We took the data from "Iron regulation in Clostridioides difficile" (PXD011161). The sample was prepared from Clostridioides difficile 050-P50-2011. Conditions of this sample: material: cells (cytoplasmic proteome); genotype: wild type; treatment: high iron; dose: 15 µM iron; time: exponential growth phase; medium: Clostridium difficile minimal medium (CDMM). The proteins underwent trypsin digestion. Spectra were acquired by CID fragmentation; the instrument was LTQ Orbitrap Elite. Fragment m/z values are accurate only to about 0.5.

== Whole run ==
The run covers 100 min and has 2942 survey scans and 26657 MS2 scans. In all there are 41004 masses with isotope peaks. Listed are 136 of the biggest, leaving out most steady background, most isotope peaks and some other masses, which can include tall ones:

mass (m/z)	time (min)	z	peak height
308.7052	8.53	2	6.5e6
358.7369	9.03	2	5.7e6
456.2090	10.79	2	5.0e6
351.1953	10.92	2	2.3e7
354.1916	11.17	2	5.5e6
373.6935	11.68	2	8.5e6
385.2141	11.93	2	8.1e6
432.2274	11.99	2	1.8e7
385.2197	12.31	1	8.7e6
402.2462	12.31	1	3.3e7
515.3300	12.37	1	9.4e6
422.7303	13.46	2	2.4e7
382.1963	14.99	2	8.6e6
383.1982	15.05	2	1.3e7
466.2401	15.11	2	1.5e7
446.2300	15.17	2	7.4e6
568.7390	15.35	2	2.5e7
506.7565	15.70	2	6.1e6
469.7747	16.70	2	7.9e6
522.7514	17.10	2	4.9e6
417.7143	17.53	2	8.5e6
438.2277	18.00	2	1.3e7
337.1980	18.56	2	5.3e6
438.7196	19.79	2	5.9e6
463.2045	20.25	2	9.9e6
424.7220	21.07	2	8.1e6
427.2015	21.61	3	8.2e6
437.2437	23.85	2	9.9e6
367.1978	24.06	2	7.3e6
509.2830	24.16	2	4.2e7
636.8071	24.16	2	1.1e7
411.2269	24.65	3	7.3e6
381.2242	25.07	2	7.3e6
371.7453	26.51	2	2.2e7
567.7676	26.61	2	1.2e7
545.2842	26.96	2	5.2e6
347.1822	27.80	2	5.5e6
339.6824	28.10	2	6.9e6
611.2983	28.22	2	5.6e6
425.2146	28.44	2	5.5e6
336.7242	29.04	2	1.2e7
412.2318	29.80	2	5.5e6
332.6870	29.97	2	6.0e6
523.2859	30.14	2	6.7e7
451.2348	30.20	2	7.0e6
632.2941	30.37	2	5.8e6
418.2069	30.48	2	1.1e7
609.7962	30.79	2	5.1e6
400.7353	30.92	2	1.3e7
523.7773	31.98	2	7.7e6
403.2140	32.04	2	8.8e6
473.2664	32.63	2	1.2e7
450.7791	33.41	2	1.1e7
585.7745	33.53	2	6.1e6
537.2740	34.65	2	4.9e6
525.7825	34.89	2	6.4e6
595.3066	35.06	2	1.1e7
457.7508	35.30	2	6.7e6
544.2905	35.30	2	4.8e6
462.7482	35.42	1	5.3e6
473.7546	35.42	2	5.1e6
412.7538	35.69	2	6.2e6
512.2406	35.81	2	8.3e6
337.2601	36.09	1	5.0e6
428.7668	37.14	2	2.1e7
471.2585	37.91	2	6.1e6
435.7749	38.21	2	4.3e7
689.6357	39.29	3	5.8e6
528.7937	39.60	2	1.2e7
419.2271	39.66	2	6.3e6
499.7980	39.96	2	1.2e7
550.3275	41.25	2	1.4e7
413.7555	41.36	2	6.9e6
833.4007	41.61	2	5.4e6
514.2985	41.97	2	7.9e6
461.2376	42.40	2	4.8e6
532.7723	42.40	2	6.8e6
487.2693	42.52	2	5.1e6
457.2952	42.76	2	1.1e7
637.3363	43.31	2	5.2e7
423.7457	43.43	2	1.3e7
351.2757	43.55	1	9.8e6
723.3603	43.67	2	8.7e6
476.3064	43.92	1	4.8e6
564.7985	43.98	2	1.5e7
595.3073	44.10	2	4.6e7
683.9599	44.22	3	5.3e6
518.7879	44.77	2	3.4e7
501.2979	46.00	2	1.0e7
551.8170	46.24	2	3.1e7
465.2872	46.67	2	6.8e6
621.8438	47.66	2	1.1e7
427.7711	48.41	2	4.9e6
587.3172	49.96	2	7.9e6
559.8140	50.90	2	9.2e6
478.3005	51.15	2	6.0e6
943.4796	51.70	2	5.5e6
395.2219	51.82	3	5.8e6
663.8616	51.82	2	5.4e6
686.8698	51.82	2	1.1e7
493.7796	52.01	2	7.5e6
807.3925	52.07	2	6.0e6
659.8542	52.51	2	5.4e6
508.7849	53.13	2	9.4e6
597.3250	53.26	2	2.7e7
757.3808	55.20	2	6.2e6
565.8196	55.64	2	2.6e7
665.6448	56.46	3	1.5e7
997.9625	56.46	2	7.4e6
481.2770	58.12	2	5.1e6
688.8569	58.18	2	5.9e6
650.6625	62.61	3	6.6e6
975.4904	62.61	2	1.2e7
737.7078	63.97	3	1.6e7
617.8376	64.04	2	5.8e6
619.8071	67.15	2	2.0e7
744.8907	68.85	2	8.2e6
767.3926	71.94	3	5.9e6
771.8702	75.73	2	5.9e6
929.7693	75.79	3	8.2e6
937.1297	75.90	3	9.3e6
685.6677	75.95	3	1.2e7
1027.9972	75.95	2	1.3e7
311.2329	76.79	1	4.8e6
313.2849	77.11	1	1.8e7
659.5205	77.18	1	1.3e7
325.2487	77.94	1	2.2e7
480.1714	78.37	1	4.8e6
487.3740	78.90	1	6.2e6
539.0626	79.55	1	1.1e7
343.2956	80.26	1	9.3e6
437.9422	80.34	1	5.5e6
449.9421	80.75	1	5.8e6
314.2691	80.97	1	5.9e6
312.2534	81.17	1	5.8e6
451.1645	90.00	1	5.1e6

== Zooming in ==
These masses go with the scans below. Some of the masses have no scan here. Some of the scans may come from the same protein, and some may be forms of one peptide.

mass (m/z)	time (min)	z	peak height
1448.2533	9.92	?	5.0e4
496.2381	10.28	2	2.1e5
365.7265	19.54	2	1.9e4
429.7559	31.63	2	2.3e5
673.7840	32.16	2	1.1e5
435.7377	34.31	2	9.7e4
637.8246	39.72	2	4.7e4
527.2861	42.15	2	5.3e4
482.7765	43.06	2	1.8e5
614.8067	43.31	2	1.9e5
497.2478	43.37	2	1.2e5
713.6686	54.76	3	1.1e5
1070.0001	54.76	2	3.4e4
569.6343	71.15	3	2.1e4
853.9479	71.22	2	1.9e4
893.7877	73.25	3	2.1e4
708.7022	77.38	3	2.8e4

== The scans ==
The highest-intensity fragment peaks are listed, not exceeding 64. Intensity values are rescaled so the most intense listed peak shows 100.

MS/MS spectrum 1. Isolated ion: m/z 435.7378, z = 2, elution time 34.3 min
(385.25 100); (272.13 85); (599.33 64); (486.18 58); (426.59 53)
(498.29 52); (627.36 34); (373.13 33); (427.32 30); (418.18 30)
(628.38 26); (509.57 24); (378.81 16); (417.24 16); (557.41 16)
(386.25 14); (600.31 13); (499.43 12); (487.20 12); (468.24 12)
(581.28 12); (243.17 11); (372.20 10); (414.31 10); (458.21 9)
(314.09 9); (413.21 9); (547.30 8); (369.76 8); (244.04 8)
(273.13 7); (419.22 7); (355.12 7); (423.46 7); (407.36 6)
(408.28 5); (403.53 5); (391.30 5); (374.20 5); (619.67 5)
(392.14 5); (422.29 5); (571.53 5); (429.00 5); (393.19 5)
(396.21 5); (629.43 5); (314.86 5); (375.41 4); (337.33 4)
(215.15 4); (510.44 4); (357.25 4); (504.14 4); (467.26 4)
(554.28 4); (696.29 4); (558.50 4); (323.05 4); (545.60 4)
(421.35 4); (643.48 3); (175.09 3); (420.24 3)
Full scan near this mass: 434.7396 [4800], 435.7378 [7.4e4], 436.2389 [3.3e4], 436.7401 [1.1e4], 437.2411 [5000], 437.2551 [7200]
Annotation:
y1 +R	175.09
y2 +P	272.13
y3 +I	385.25
y4 +I	498.29
y5 +E	627.36
y5^2	314.09
y6^2 +E	378.81
b4	373.13
b5 +I	486.18
b6 +I	599.33
b7 +P	696.29
b4-H2O	355.12
b5-H2O	468.24
b6-H2O	581.28
a5	458.21
parent-H2O^2	426.59
b4 M+1	374.20
y3 M+1	386.25
b5 M+1	487.20
y4 M+1	499.43
b6 M+1	600.31
Proposed peptide: GGEEIIPR
ID confidence: 99%

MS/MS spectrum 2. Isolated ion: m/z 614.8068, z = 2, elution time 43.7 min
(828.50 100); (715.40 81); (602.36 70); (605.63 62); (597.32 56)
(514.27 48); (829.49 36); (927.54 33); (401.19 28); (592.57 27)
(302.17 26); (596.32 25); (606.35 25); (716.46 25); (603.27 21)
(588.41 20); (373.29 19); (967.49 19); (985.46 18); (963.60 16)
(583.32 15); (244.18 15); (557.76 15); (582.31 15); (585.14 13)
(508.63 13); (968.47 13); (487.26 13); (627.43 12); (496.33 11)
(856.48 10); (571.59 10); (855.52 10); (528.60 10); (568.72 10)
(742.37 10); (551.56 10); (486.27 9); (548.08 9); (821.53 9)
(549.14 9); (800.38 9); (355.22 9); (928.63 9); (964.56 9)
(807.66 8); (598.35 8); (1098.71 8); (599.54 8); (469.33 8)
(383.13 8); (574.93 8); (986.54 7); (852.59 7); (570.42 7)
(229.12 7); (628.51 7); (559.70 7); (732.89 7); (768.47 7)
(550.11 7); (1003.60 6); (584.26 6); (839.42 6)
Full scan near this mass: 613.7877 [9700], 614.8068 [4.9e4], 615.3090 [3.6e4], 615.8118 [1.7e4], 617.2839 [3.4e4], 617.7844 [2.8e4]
Annotation:
y2 +PK	244.18
y3 +E	373.29
y4 +N	487.26
y5 +D	602.36
y6 +L	715.40
y7 +L	828.50
y8 +V	927.54
b3 +DGE	302.17
b4 +V	401.19
b5 +L	514.27
b6 +L	627.43
b7 +D	742.37
b8 +N	856.48
b9 +E	985.46
y3-H2O	355.22
y4-H2O	469.33
b4-H2O	383.13
b5-H2O	496.33
b8-NH3	839.42
b9-H2O	967.49
a5	486.27
parent-H2O^2	605.63
y5 M+1	603.27
y6 M+1	716.46
y7 M+1	829.49
y8 M+1	928.63
b9 M+1	986.54
Proposed peptide: DGEVLLDNEPK
ID confidence: 99%

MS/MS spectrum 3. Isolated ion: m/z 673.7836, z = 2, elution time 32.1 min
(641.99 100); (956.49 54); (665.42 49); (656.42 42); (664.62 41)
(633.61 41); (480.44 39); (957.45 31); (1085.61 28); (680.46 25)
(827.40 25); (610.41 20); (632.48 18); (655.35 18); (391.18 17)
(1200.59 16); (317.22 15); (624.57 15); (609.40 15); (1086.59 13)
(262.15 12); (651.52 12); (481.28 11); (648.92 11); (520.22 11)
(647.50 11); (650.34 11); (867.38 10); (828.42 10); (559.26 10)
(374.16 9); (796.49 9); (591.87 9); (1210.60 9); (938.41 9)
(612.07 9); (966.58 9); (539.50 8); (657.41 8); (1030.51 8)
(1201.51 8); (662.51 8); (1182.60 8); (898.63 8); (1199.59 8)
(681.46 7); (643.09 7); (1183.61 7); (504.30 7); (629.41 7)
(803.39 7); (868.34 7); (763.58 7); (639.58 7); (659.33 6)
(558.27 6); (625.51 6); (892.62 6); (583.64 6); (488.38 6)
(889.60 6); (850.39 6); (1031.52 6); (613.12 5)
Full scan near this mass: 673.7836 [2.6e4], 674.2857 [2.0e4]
Annotation:
y3 +GLK	317.22
y4 +Y	480.44
y5 +E	609.40
y6 +A	680.46
y7 +M[+15.9949]	827.40
y8 +E	956.49
y9 +E	1085.61
y10 +N	1199.59
b2 +M[+15.9949]N	262.15
b3 +E	391.18
b4 +E	520.22
b7 +M[+15.9949]AE	867.38
b8 +Y	1030.51
b10 +GL	1200.59
y6-H2O	662.51
b3-NH3	374.16
b7-NH3	850.39
parent-H2O^2	664.62
y4 M+1	481.28
y6 M+1	681.46
y7 M+1	828.42
b7 M+1	868.34
y8 M+1	957.45
b8 M+1	1031.52
y9 M+1	1086.59
b10 M+1	1201.51
Proposed peptide: M[+15.9949]NEEM[+15.9949]AEYGLK
ID confidence: 99%

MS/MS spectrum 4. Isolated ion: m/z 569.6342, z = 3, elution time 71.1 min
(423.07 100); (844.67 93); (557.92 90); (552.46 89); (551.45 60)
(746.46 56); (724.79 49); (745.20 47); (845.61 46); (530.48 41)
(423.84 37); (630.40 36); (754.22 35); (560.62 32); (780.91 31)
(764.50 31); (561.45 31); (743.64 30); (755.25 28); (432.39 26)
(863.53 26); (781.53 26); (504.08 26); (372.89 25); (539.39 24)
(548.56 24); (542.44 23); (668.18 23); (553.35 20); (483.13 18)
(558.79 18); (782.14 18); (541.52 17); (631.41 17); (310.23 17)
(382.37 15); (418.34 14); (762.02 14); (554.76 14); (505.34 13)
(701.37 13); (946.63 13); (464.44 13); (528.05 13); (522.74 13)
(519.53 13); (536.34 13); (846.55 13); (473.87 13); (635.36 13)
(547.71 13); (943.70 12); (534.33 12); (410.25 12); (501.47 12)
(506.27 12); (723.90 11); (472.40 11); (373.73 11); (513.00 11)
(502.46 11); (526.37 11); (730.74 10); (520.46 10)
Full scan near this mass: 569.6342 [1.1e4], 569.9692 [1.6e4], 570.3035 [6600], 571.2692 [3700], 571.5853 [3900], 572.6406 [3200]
Annotation:
y5	630.40
y6 +I	743.64
y7 +T	844.67
y7^2	423.07
y8 +V	943.70
y8^2	472.40
y13^2	754.22
b5	548.56
b7 +DT	764.50
b8 +V	863.53
b8^2	432.39
b9^2 +T	483.13
b10^2 +I	539.39
b12^2 +QE	668.18
b13^2 +L	724.79
b14^2 +I	780.91
b10-H2O^2 or b5-H2O	530.48
y5 M+1	631.41
y7 M+1	845.61
Proposed peptide: AESLM[+15.9949]DTVTIQELIK
ID confidence: 99%

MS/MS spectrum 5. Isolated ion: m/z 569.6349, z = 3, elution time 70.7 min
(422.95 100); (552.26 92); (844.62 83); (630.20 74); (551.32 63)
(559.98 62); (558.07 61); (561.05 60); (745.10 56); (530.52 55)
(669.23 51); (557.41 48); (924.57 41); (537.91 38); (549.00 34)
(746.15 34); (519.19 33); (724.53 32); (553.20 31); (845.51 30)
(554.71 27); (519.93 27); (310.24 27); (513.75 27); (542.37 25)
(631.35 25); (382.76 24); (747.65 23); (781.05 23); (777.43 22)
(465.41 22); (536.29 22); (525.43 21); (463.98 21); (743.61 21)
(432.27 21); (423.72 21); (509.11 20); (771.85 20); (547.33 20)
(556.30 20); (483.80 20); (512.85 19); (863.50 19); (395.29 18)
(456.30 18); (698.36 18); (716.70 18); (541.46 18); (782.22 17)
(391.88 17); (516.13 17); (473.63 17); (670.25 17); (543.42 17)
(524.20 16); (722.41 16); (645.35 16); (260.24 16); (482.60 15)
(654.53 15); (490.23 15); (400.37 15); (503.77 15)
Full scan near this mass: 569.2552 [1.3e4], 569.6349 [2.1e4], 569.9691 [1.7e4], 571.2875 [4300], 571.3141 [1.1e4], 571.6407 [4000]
The same precursor as scan 4 and at about the same time. The peaks in common include that scan's b8, b8^2, b13^2, b14^2, y5, y6, y7 and y7^2.
Annotation:
y2 +IK	260.24
y5 +QEL	630.20
y6 +I	743.61
y7 +T	844.62
y7^2	422.95
b7^2	382.76
b8 +V	863.50
b8^2	432.27
b13^2	724.53
b14^2 +I	781.05
y5 M+1	631.35
y7 M+1	845.51
Proposed peptide: AESLM[+15.9949]DTVTIQELIK
ID confidence: 90%

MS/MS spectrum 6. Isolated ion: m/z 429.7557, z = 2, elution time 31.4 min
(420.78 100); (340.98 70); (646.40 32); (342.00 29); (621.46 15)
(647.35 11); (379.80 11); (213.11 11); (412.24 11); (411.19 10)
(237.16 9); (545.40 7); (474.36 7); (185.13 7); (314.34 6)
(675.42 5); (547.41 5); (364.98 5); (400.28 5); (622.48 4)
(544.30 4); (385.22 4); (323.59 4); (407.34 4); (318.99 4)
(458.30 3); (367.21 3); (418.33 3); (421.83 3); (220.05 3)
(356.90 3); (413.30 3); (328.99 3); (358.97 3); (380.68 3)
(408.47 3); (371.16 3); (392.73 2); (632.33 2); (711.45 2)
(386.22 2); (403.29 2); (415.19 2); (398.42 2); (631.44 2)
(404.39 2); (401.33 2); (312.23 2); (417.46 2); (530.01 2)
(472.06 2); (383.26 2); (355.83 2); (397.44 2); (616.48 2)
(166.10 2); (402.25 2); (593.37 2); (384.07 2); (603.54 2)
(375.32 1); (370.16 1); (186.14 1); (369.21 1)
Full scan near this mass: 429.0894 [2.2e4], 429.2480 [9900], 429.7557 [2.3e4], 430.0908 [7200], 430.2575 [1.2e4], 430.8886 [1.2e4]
Annotation:
y4	474.36
y5 +A	545.40
y6 +T	646.40
b2 +VL	213.11
b3 +T	314.34
b4 +A	385.22
y3-NH3	400.28
b4-H2O	367.21
a2	185.13
parent-H2O^2	420.78
y6 M+1	647.35
Proposed peptide: VLTAGEIR
ID confidence: 75%

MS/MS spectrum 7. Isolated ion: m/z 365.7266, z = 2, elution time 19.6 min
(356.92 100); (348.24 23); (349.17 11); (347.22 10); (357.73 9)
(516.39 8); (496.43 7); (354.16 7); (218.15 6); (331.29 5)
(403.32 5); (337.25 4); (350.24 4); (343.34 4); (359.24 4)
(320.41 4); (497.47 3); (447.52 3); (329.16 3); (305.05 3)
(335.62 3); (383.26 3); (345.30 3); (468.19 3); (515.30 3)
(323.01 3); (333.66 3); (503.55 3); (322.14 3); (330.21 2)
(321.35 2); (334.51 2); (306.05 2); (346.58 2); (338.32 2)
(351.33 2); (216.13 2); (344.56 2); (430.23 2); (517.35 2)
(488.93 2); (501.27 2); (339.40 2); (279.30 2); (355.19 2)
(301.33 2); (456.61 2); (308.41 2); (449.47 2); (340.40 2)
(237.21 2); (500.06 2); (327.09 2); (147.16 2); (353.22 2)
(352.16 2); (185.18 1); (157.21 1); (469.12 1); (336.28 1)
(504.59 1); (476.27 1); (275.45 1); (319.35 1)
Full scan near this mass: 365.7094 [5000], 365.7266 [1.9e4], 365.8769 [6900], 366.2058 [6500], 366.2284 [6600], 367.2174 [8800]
Annotation:
y2 +AK	218.15
y3 +I	331.29
y5 +AI	515.30
b2 +QS	216.13
b4-NH3	383.26
parent-H2O^2	356.92
Proposed peptide: QSAIIAK
ID confidence: 30%
Other possibilities: QSALIAK 10%
These differ only by I and L, which have the same mass.

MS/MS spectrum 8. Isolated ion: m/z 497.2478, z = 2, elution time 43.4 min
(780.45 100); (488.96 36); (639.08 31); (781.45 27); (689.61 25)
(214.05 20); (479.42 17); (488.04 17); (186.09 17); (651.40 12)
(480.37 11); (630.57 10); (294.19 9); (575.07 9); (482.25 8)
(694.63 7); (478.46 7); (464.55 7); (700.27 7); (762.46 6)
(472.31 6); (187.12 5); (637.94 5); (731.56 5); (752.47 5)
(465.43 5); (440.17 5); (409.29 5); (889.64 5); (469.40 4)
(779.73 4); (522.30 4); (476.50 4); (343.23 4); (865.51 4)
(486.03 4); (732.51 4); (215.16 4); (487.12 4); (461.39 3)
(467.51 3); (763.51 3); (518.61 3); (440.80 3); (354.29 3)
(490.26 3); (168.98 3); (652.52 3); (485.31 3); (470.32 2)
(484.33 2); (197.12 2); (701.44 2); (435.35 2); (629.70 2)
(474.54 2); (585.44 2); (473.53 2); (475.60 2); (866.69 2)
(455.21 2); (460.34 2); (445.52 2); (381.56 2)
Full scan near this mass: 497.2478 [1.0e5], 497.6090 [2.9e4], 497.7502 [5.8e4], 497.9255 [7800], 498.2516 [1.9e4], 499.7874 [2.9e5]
Annotation:
y2 +FK	294.19
y3 +D	409.29
y4 +I	522.30
y5 +E	651.40
y6 +E	780.45
b2 +NV	214.05
b3 +E	343.23
b4 +E	472.31
b5 +I	585.44
b6 +D	700.27
y6-H2O	762.46
b2-NH3	197.12
b4-NH3	455.21
a2	186.09
parent-H2O^2	488.04
y5 M+1	652.52
b6 M+1	701.44
y6 M+1	781.45
Proposed peptide: NVEEIDFK
ID confidence: 99%

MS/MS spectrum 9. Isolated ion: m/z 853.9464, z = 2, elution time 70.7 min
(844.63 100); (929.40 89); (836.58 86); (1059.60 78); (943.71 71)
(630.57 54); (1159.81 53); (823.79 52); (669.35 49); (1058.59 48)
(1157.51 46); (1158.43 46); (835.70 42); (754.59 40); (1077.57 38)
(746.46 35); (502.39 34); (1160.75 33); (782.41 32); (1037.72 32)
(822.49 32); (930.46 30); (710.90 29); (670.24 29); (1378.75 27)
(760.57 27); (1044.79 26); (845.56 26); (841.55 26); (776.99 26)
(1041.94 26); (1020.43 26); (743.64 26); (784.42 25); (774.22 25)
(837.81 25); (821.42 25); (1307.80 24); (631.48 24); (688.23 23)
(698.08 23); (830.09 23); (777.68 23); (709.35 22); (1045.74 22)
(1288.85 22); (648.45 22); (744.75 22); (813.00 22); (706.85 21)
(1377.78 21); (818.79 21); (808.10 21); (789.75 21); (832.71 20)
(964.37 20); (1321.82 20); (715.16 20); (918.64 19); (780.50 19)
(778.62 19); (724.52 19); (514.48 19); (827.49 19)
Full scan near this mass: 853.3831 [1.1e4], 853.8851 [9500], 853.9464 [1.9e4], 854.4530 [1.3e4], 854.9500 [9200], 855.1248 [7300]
The same neutral mass as scan 4, in a different charge state and at about the same time. Recurring here: scan 4's y5, y6, y7 and y8.
Annotation:
y4	502.39
y5 +Q	630.57
y6 +I	743.64
y7 +T	844.63
y8 +V	943.71
y9 +T	1044.79
y10 +D	1159.81
y14^2	818.79
b10	1077.57
b10-H2O	1059.60
y5 M+1	631.48
y7 M+1	845.56
y9 M+1	1045.74
y10 M+1	1160.75
Proposed peptide: AESLM[+15.9949]DTVTIQELIK
ID confidence: 99%

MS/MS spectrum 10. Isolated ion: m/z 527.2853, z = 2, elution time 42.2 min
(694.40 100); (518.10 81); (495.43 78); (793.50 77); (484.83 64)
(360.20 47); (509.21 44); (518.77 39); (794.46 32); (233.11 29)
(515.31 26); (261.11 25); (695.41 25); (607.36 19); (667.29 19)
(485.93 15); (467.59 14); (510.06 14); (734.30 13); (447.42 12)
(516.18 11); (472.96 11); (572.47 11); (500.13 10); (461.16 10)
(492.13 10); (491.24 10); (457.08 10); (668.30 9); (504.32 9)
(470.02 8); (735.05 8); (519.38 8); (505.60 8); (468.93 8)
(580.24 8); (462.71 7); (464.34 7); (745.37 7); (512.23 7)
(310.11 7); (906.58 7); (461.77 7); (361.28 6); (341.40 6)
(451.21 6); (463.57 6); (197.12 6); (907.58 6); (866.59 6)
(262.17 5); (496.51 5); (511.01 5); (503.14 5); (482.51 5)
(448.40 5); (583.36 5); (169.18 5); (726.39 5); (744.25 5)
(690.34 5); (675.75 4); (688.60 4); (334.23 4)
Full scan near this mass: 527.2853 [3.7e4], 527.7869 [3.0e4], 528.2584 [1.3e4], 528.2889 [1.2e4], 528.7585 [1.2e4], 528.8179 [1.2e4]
Annotation:
y2 +YK	310.11
y5 +PSI	607.36
y6 +S	694.40
y7 +V	793.50
y8 +L	906.58
b2 +M[+15.9949]L	261.11
b3 +V	360.20
b7-H2O	726.39
a2	233.11
parent-H2O^2	518.10
b3 M+1	361.28
y6 M+1	695.41
y7 M+1	794.46
Proposed peptide: M[+15.9949]LVSPSIYK
ID confidence: 99%

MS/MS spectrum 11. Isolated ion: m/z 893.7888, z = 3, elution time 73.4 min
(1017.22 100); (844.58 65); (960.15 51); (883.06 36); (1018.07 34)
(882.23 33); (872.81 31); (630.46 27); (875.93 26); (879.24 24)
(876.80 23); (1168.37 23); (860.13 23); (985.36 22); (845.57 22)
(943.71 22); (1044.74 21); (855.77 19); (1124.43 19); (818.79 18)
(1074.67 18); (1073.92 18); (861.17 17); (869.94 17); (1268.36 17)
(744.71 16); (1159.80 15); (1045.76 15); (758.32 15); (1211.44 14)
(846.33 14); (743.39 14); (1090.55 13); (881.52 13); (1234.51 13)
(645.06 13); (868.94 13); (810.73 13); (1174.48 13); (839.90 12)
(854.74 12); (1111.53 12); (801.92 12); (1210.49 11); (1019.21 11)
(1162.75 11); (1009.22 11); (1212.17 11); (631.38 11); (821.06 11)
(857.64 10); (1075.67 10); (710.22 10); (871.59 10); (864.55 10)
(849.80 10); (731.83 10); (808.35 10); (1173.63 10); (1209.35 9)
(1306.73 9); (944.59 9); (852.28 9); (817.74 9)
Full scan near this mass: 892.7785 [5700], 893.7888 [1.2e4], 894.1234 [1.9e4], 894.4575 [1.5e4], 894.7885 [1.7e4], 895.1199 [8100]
Against scan 5, this peptide measures about 972.46 Da heavier. Recurring here: that scan's y5 and y7. Moved by the same mass, divided by the ion's charge: scan 5's b7^2 to 868.94 (b17^2 here).
Annotation:
y5	630.46
y7 +TI	844.58
y8 +V	943.71
y9 +T	1044.74
y10 +D	1159.80
y11 +M[+15.9949]	1306.73
y21^2	1168.37
b12	1173.63
b17^2	868.94
b19-H2O^2	960.15
y14^2 or b16^2	818.79
y5 M+1	631.38
y7 M+1	845.57
y8 M+1	944.59
y9 M+1	1045.76
Proposed peptide: VSASNDAAEKAESLM[+15.9949]DTVTIQELIK
ID confidence: 99%

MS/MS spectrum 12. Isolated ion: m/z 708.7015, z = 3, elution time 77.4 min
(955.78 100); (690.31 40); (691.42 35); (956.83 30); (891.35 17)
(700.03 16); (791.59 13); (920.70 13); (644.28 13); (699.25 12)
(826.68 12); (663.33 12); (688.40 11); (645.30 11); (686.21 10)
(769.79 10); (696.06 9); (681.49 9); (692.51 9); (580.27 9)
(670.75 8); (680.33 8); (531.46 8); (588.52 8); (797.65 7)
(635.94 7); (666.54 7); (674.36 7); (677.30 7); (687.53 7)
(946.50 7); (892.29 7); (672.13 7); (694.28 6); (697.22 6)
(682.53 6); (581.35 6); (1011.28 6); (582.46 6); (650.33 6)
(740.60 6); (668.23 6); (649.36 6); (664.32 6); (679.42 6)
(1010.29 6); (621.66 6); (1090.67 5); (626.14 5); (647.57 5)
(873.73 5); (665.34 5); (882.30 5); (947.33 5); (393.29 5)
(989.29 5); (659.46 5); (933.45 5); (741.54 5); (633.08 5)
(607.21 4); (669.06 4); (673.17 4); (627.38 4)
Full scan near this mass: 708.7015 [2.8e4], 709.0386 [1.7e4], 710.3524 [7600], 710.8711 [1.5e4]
Annotation:
y5	531.46
y6 +L	644.28
y7 +F	791.59
y8 +E	920.70
y14^2	826.68
y15^2 +E	891.35
y16^2 +E	955.78
y17^3 +V	670.75
b9	1090.67
b12^2 +IEF	740.60
b17^2	989.29
Proposed peptide: NVEEIDFKDIEFLLDGVK selected as M+1
ID confidence: 98%

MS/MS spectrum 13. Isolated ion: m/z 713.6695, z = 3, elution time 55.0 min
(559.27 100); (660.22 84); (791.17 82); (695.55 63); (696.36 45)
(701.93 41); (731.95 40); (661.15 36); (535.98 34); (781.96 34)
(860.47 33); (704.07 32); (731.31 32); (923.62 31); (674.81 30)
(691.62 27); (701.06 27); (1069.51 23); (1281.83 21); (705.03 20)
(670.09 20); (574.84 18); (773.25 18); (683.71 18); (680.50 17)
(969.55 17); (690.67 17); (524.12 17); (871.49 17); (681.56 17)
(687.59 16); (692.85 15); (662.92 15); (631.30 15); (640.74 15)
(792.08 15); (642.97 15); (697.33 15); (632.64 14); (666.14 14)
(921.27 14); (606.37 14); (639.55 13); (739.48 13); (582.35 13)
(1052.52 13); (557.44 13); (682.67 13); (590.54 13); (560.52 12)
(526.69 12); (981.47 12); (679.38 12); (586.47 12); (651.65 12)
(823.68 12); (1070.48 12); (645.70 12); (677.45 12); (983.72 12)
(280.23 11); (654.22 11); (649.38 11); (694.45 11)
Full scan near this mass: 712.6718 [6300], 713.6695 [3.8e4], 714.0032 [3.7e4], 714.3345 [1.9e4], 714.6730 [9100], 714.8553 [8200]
Annotation:
y5	559.27
y5^2	280.23
y6 +T	660.22
y7 +I	773.25
y8 +S	860.47
y10^2 +PL	535.98
y11^2 +T	586.47
y13^2 +DN	701.06
b6	739.48
b9 +DNT	1069.51
b11^2 +PL	640.74
b12^2 +S	683.71
b14^2 +IT	791.17
b10-H2O^2	574.84
b11-H2O^2	631.30
b12-H2O^2	674.81
b13-H2O^2	731.31
b14-H2O^2	781.96
b17-H2O^2	923.62
y6 M+1	661.15
Proposed peptide: IAEDYM[+15.9949]DNTPLSITPADTR
ID confidence: 90%

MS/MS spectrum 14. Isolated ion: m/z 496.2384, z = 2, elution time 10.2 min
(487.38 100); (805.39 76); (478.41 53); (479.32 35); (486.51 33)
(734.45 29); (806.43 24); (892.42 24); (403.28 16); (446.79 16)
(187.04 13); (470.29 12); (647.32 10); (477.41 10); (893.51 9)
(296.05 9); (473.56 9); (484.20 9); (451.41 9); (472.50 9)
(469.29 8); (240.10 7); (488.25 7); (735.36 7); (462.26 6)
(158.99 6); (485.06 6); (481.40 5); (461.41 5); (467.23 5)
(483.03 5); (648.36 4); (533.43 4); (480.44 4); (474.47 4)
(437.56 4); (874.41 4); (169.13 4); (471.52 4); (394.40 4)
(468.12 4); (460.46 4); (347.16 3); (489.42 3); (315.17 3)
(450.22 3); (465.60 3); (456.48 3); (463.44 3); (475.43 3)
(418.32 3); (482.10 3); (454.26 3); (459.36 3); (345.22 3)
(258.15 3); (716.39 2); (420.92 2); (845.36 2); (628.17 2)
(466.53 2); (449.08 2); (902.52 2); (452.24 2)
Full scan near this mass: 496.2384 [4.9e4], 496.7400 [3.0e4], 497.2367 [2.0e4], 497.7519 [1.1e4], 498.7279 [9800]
Annotation:
y3 +AEK	347.16
y4 +A	418.32
y6 +ND	647.32
y7 +S	734.45
y8 +A	805.39
y8^2	403.28
y9 +S	892.42
y9^2	446.79
b2 +VS	187.04
b4 +AS	345.22
b5 +N	459.36
b9	845.36
y9-H2O	874.41
b2-H2O	169.13
b3-H2O	240.10
parent-H2O^2	487.38
y6 M+1	648.36
y7 M+1	735.36
y8 M+1	806.43
y9 M+1	893.51
Proposed peptide: VSASNDAAEK
ID confidence: 99%

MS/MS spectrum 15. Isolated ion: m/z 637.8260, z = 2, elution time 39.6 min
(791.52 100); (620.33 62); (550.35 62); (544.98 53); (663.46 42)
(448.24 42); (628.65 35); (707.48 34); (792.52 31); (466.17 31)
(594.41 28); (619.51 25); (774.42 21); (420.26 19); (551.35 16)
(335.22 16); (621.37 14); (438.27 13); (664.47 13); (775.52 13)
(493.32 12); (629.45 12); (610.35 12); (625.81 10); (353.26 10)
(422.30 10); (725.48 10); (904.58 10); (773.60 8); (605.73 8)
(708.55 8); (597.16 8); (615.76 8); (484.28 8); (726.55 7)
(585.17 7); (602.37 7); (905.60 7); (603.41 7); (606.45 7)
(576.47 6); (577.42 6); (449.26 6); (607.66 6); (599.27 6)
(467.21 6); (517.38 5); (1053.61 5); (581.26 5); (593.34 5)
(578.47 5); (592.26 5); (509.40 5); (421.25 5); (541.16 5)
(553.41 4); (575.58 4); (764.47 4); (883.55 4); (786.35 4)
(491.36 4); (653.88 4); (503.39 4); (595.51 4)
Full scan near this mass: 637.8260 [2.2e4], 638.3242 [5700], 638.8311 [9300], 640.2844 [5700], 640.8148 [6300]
Annotation:
y4	422.30
y5 +A	493.32
y6 +G	550.35
y7 +L	663.46
y8 +Q	791.52
y9 +I	904.58
y11^2 +PS	544.98
b5	484.28
b7 +QL	725.48
y8-NH3	774.42
b4-H2O	353.26
b5-H2O	466.17
b6-H2O	594.41
b7-H2O	707.48
b8-H2O	764.47
b11-H2O	1053.61
parent-H2O^2	628.65
b5-H2O M+1	467.21
y6 M+1	551.35
b6-H2O M+1	595.51
y7 M+1	664.47
y8-NH3 M+1	775.52
y8 M+1	792.52
y9 M+1	905.60
Proposed peptide: EGPSIQLGAM[+15.9949]AGK
ID confidence: 99%

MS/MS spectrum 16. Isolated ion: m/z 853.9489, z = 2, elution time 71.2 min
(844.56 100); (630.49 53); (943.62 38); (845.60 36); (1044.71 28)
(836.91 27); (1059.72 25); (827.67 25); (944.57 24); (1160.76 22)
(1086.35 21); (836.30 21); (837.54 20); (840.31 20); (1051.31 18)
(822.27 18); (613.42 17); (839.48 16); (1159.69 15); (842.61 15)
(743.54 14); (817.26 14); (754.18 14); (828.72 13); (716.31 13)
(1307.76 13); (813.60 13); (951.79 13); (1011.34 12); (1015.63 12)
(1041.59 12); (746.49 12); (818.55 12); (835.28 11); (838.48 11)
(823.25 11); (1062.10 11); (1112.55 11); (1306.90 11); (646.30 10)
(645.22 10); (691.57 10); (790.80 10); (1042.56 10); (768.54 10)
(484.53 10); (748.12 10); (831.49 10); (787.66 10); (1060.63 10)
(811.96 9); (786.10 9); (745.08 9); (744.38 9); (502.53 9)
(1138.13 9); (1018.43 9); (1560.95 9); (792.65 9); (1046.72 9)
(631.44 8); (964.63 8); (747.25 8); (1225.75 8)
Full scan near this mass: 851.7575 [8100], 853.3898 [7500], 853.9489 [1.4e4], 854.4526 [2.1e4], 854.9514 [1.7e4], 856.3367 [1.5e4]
The same neutral mass as scan 5, at another charge. The peaks in common include that scan's y5, y6 and y7.
Annotation:
y5	630.49
y6 +I	743.54
y7 +T	844.56
y8 +V	943.62
y9 +T	1044.71
y10 +D	1159.69
y13^2 +SLM[+15.9949]	754.18
y14^2 +E	818.55
b14	1560.95
y5-NH3	613.42
b6-H2O	645.22
y5 M+1	631.44
y7 M+1	845.60
y8 M+1	944.57
Proposed peptide: AESLM[+15.9949]DTVTIQELIK
ID confidence: 99%

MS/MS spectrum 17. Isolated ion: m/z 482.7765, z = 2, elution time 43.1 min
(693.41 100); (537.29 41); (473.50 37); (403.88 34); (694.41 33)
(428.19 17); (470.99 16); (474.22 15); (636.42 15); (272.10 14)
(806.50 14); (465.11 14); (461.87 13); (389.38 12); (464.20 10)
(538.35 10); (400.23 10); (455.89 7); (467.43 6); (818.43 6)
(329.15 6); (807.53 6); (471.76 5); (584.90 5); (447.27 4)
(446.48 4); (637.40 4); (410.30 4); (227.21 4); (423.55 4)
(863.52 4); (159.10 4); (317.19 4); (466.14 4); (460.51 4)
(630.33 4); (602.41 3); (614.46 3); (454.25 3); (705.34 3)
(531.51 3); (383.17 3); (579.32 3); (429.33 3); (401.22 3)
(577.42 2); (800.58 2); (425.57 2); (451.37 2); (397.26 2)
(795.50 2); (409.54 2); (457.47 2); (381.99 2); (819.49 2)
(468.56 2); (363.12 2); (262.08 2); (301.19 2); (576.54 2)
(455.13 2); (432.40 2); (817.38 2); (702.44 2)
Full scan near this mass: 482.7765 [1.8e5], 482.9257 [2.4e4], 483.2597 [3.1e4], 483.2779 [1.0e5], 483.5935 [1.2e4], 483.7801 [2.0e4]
Annotation:
y3 +GIK	317.19
y5 +GY	537.29
y6 +V	636.42
y7 +G	693.41
y8 +I	806.50
y8^2	403.88
y9 +G	863.52
b2 +TG	159.10
b3 +I	272.10
b4 +G	329.15
b5 +V	428.19
b8 +GYG	705.34
b9 +I	818.43
b5-H2O	410.30
b7-H2O	630.33
a5	400.23
parent-H2O^2	473.50
b5 M+1	429.33
y5 M+1	538.35
y6 M+1	637.40
y7 M+1	694.41
y8 M+1	807.53
b9 M+1	819.49
Proposed peptide: TGIGVGYGIK
ID confidence: 99%

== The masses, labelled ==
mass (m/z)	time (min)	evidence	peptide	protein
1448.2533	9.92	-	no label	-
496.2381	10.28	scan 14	VSASNDAAEK	CD630_32320
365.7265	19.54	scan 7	QSAIIAK (only a guess)	CD630_32320, if the peptide is right
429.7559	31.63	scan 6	VLTAGEIR (uncertain)	Membrane protein (A0AB74R5G5), if the peptide is right
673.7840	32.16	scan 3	M[+15.9949]NEEM[+15.9949]AEYGLK	CD630_32320
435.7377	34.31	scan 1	GGEEIIPR	Voltage gated chloride channel family protein (A0AAX3H1C5)
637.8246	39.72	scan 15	EGPSIQLGAM[+15.9949]AGK	Voltage gated chloride channel family protein (A0AAX3H1C5)
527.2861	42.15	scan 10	M[+15.9949]LVSPSIYK	CD630_32320
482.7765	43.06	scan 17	TGIGVGYGIK	CD630_32320
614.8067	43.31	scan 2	DGEVLLDNEPK	CD630_32320
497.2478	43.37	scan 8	NVEEIDFK	CD630_32320
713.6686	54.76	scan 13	IAEDYM[+15.9949]DNTPLSITPADTR	CD630_32320
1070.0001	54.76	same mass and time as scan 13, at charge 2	IAEDYM[+15.9949]DNTPLSITPADTR	CD630_32320
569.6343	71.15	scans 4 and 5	AESLM[+15.9949]DTVTIQELIK	CD630_32320
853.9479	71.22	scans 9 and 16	AESLM[+15.9949]DTVTIQELIK	CD630_32320
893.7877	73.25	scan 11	VSASNDAAEKAESLM[+15.9949]DTVTIQELIK	CD630_32320
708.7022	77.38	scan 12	NVEEIDFKDIEFLLDGVK selected as M+1	CD630_32320

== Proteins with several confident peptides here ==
- Scans 1 and 15: 2 peptides of Voltage gated chloride channel family protein (clcA_2, A0AAX3H1C5). These scans cover residues 130-142 and 478-485 of its 524 residues.
- Scans 2, 3, 4, 5, 8, 9, 10, 11, 12, 13, 14, 16 and 17: 10 peptides of UPF0597 protein CD630_32320 (CD630_32320, Q17ZX7). These scans cover residues 40-48, 93-111, 144-208 and 211-220 of its 427 residues. Scan 7 may belong here too.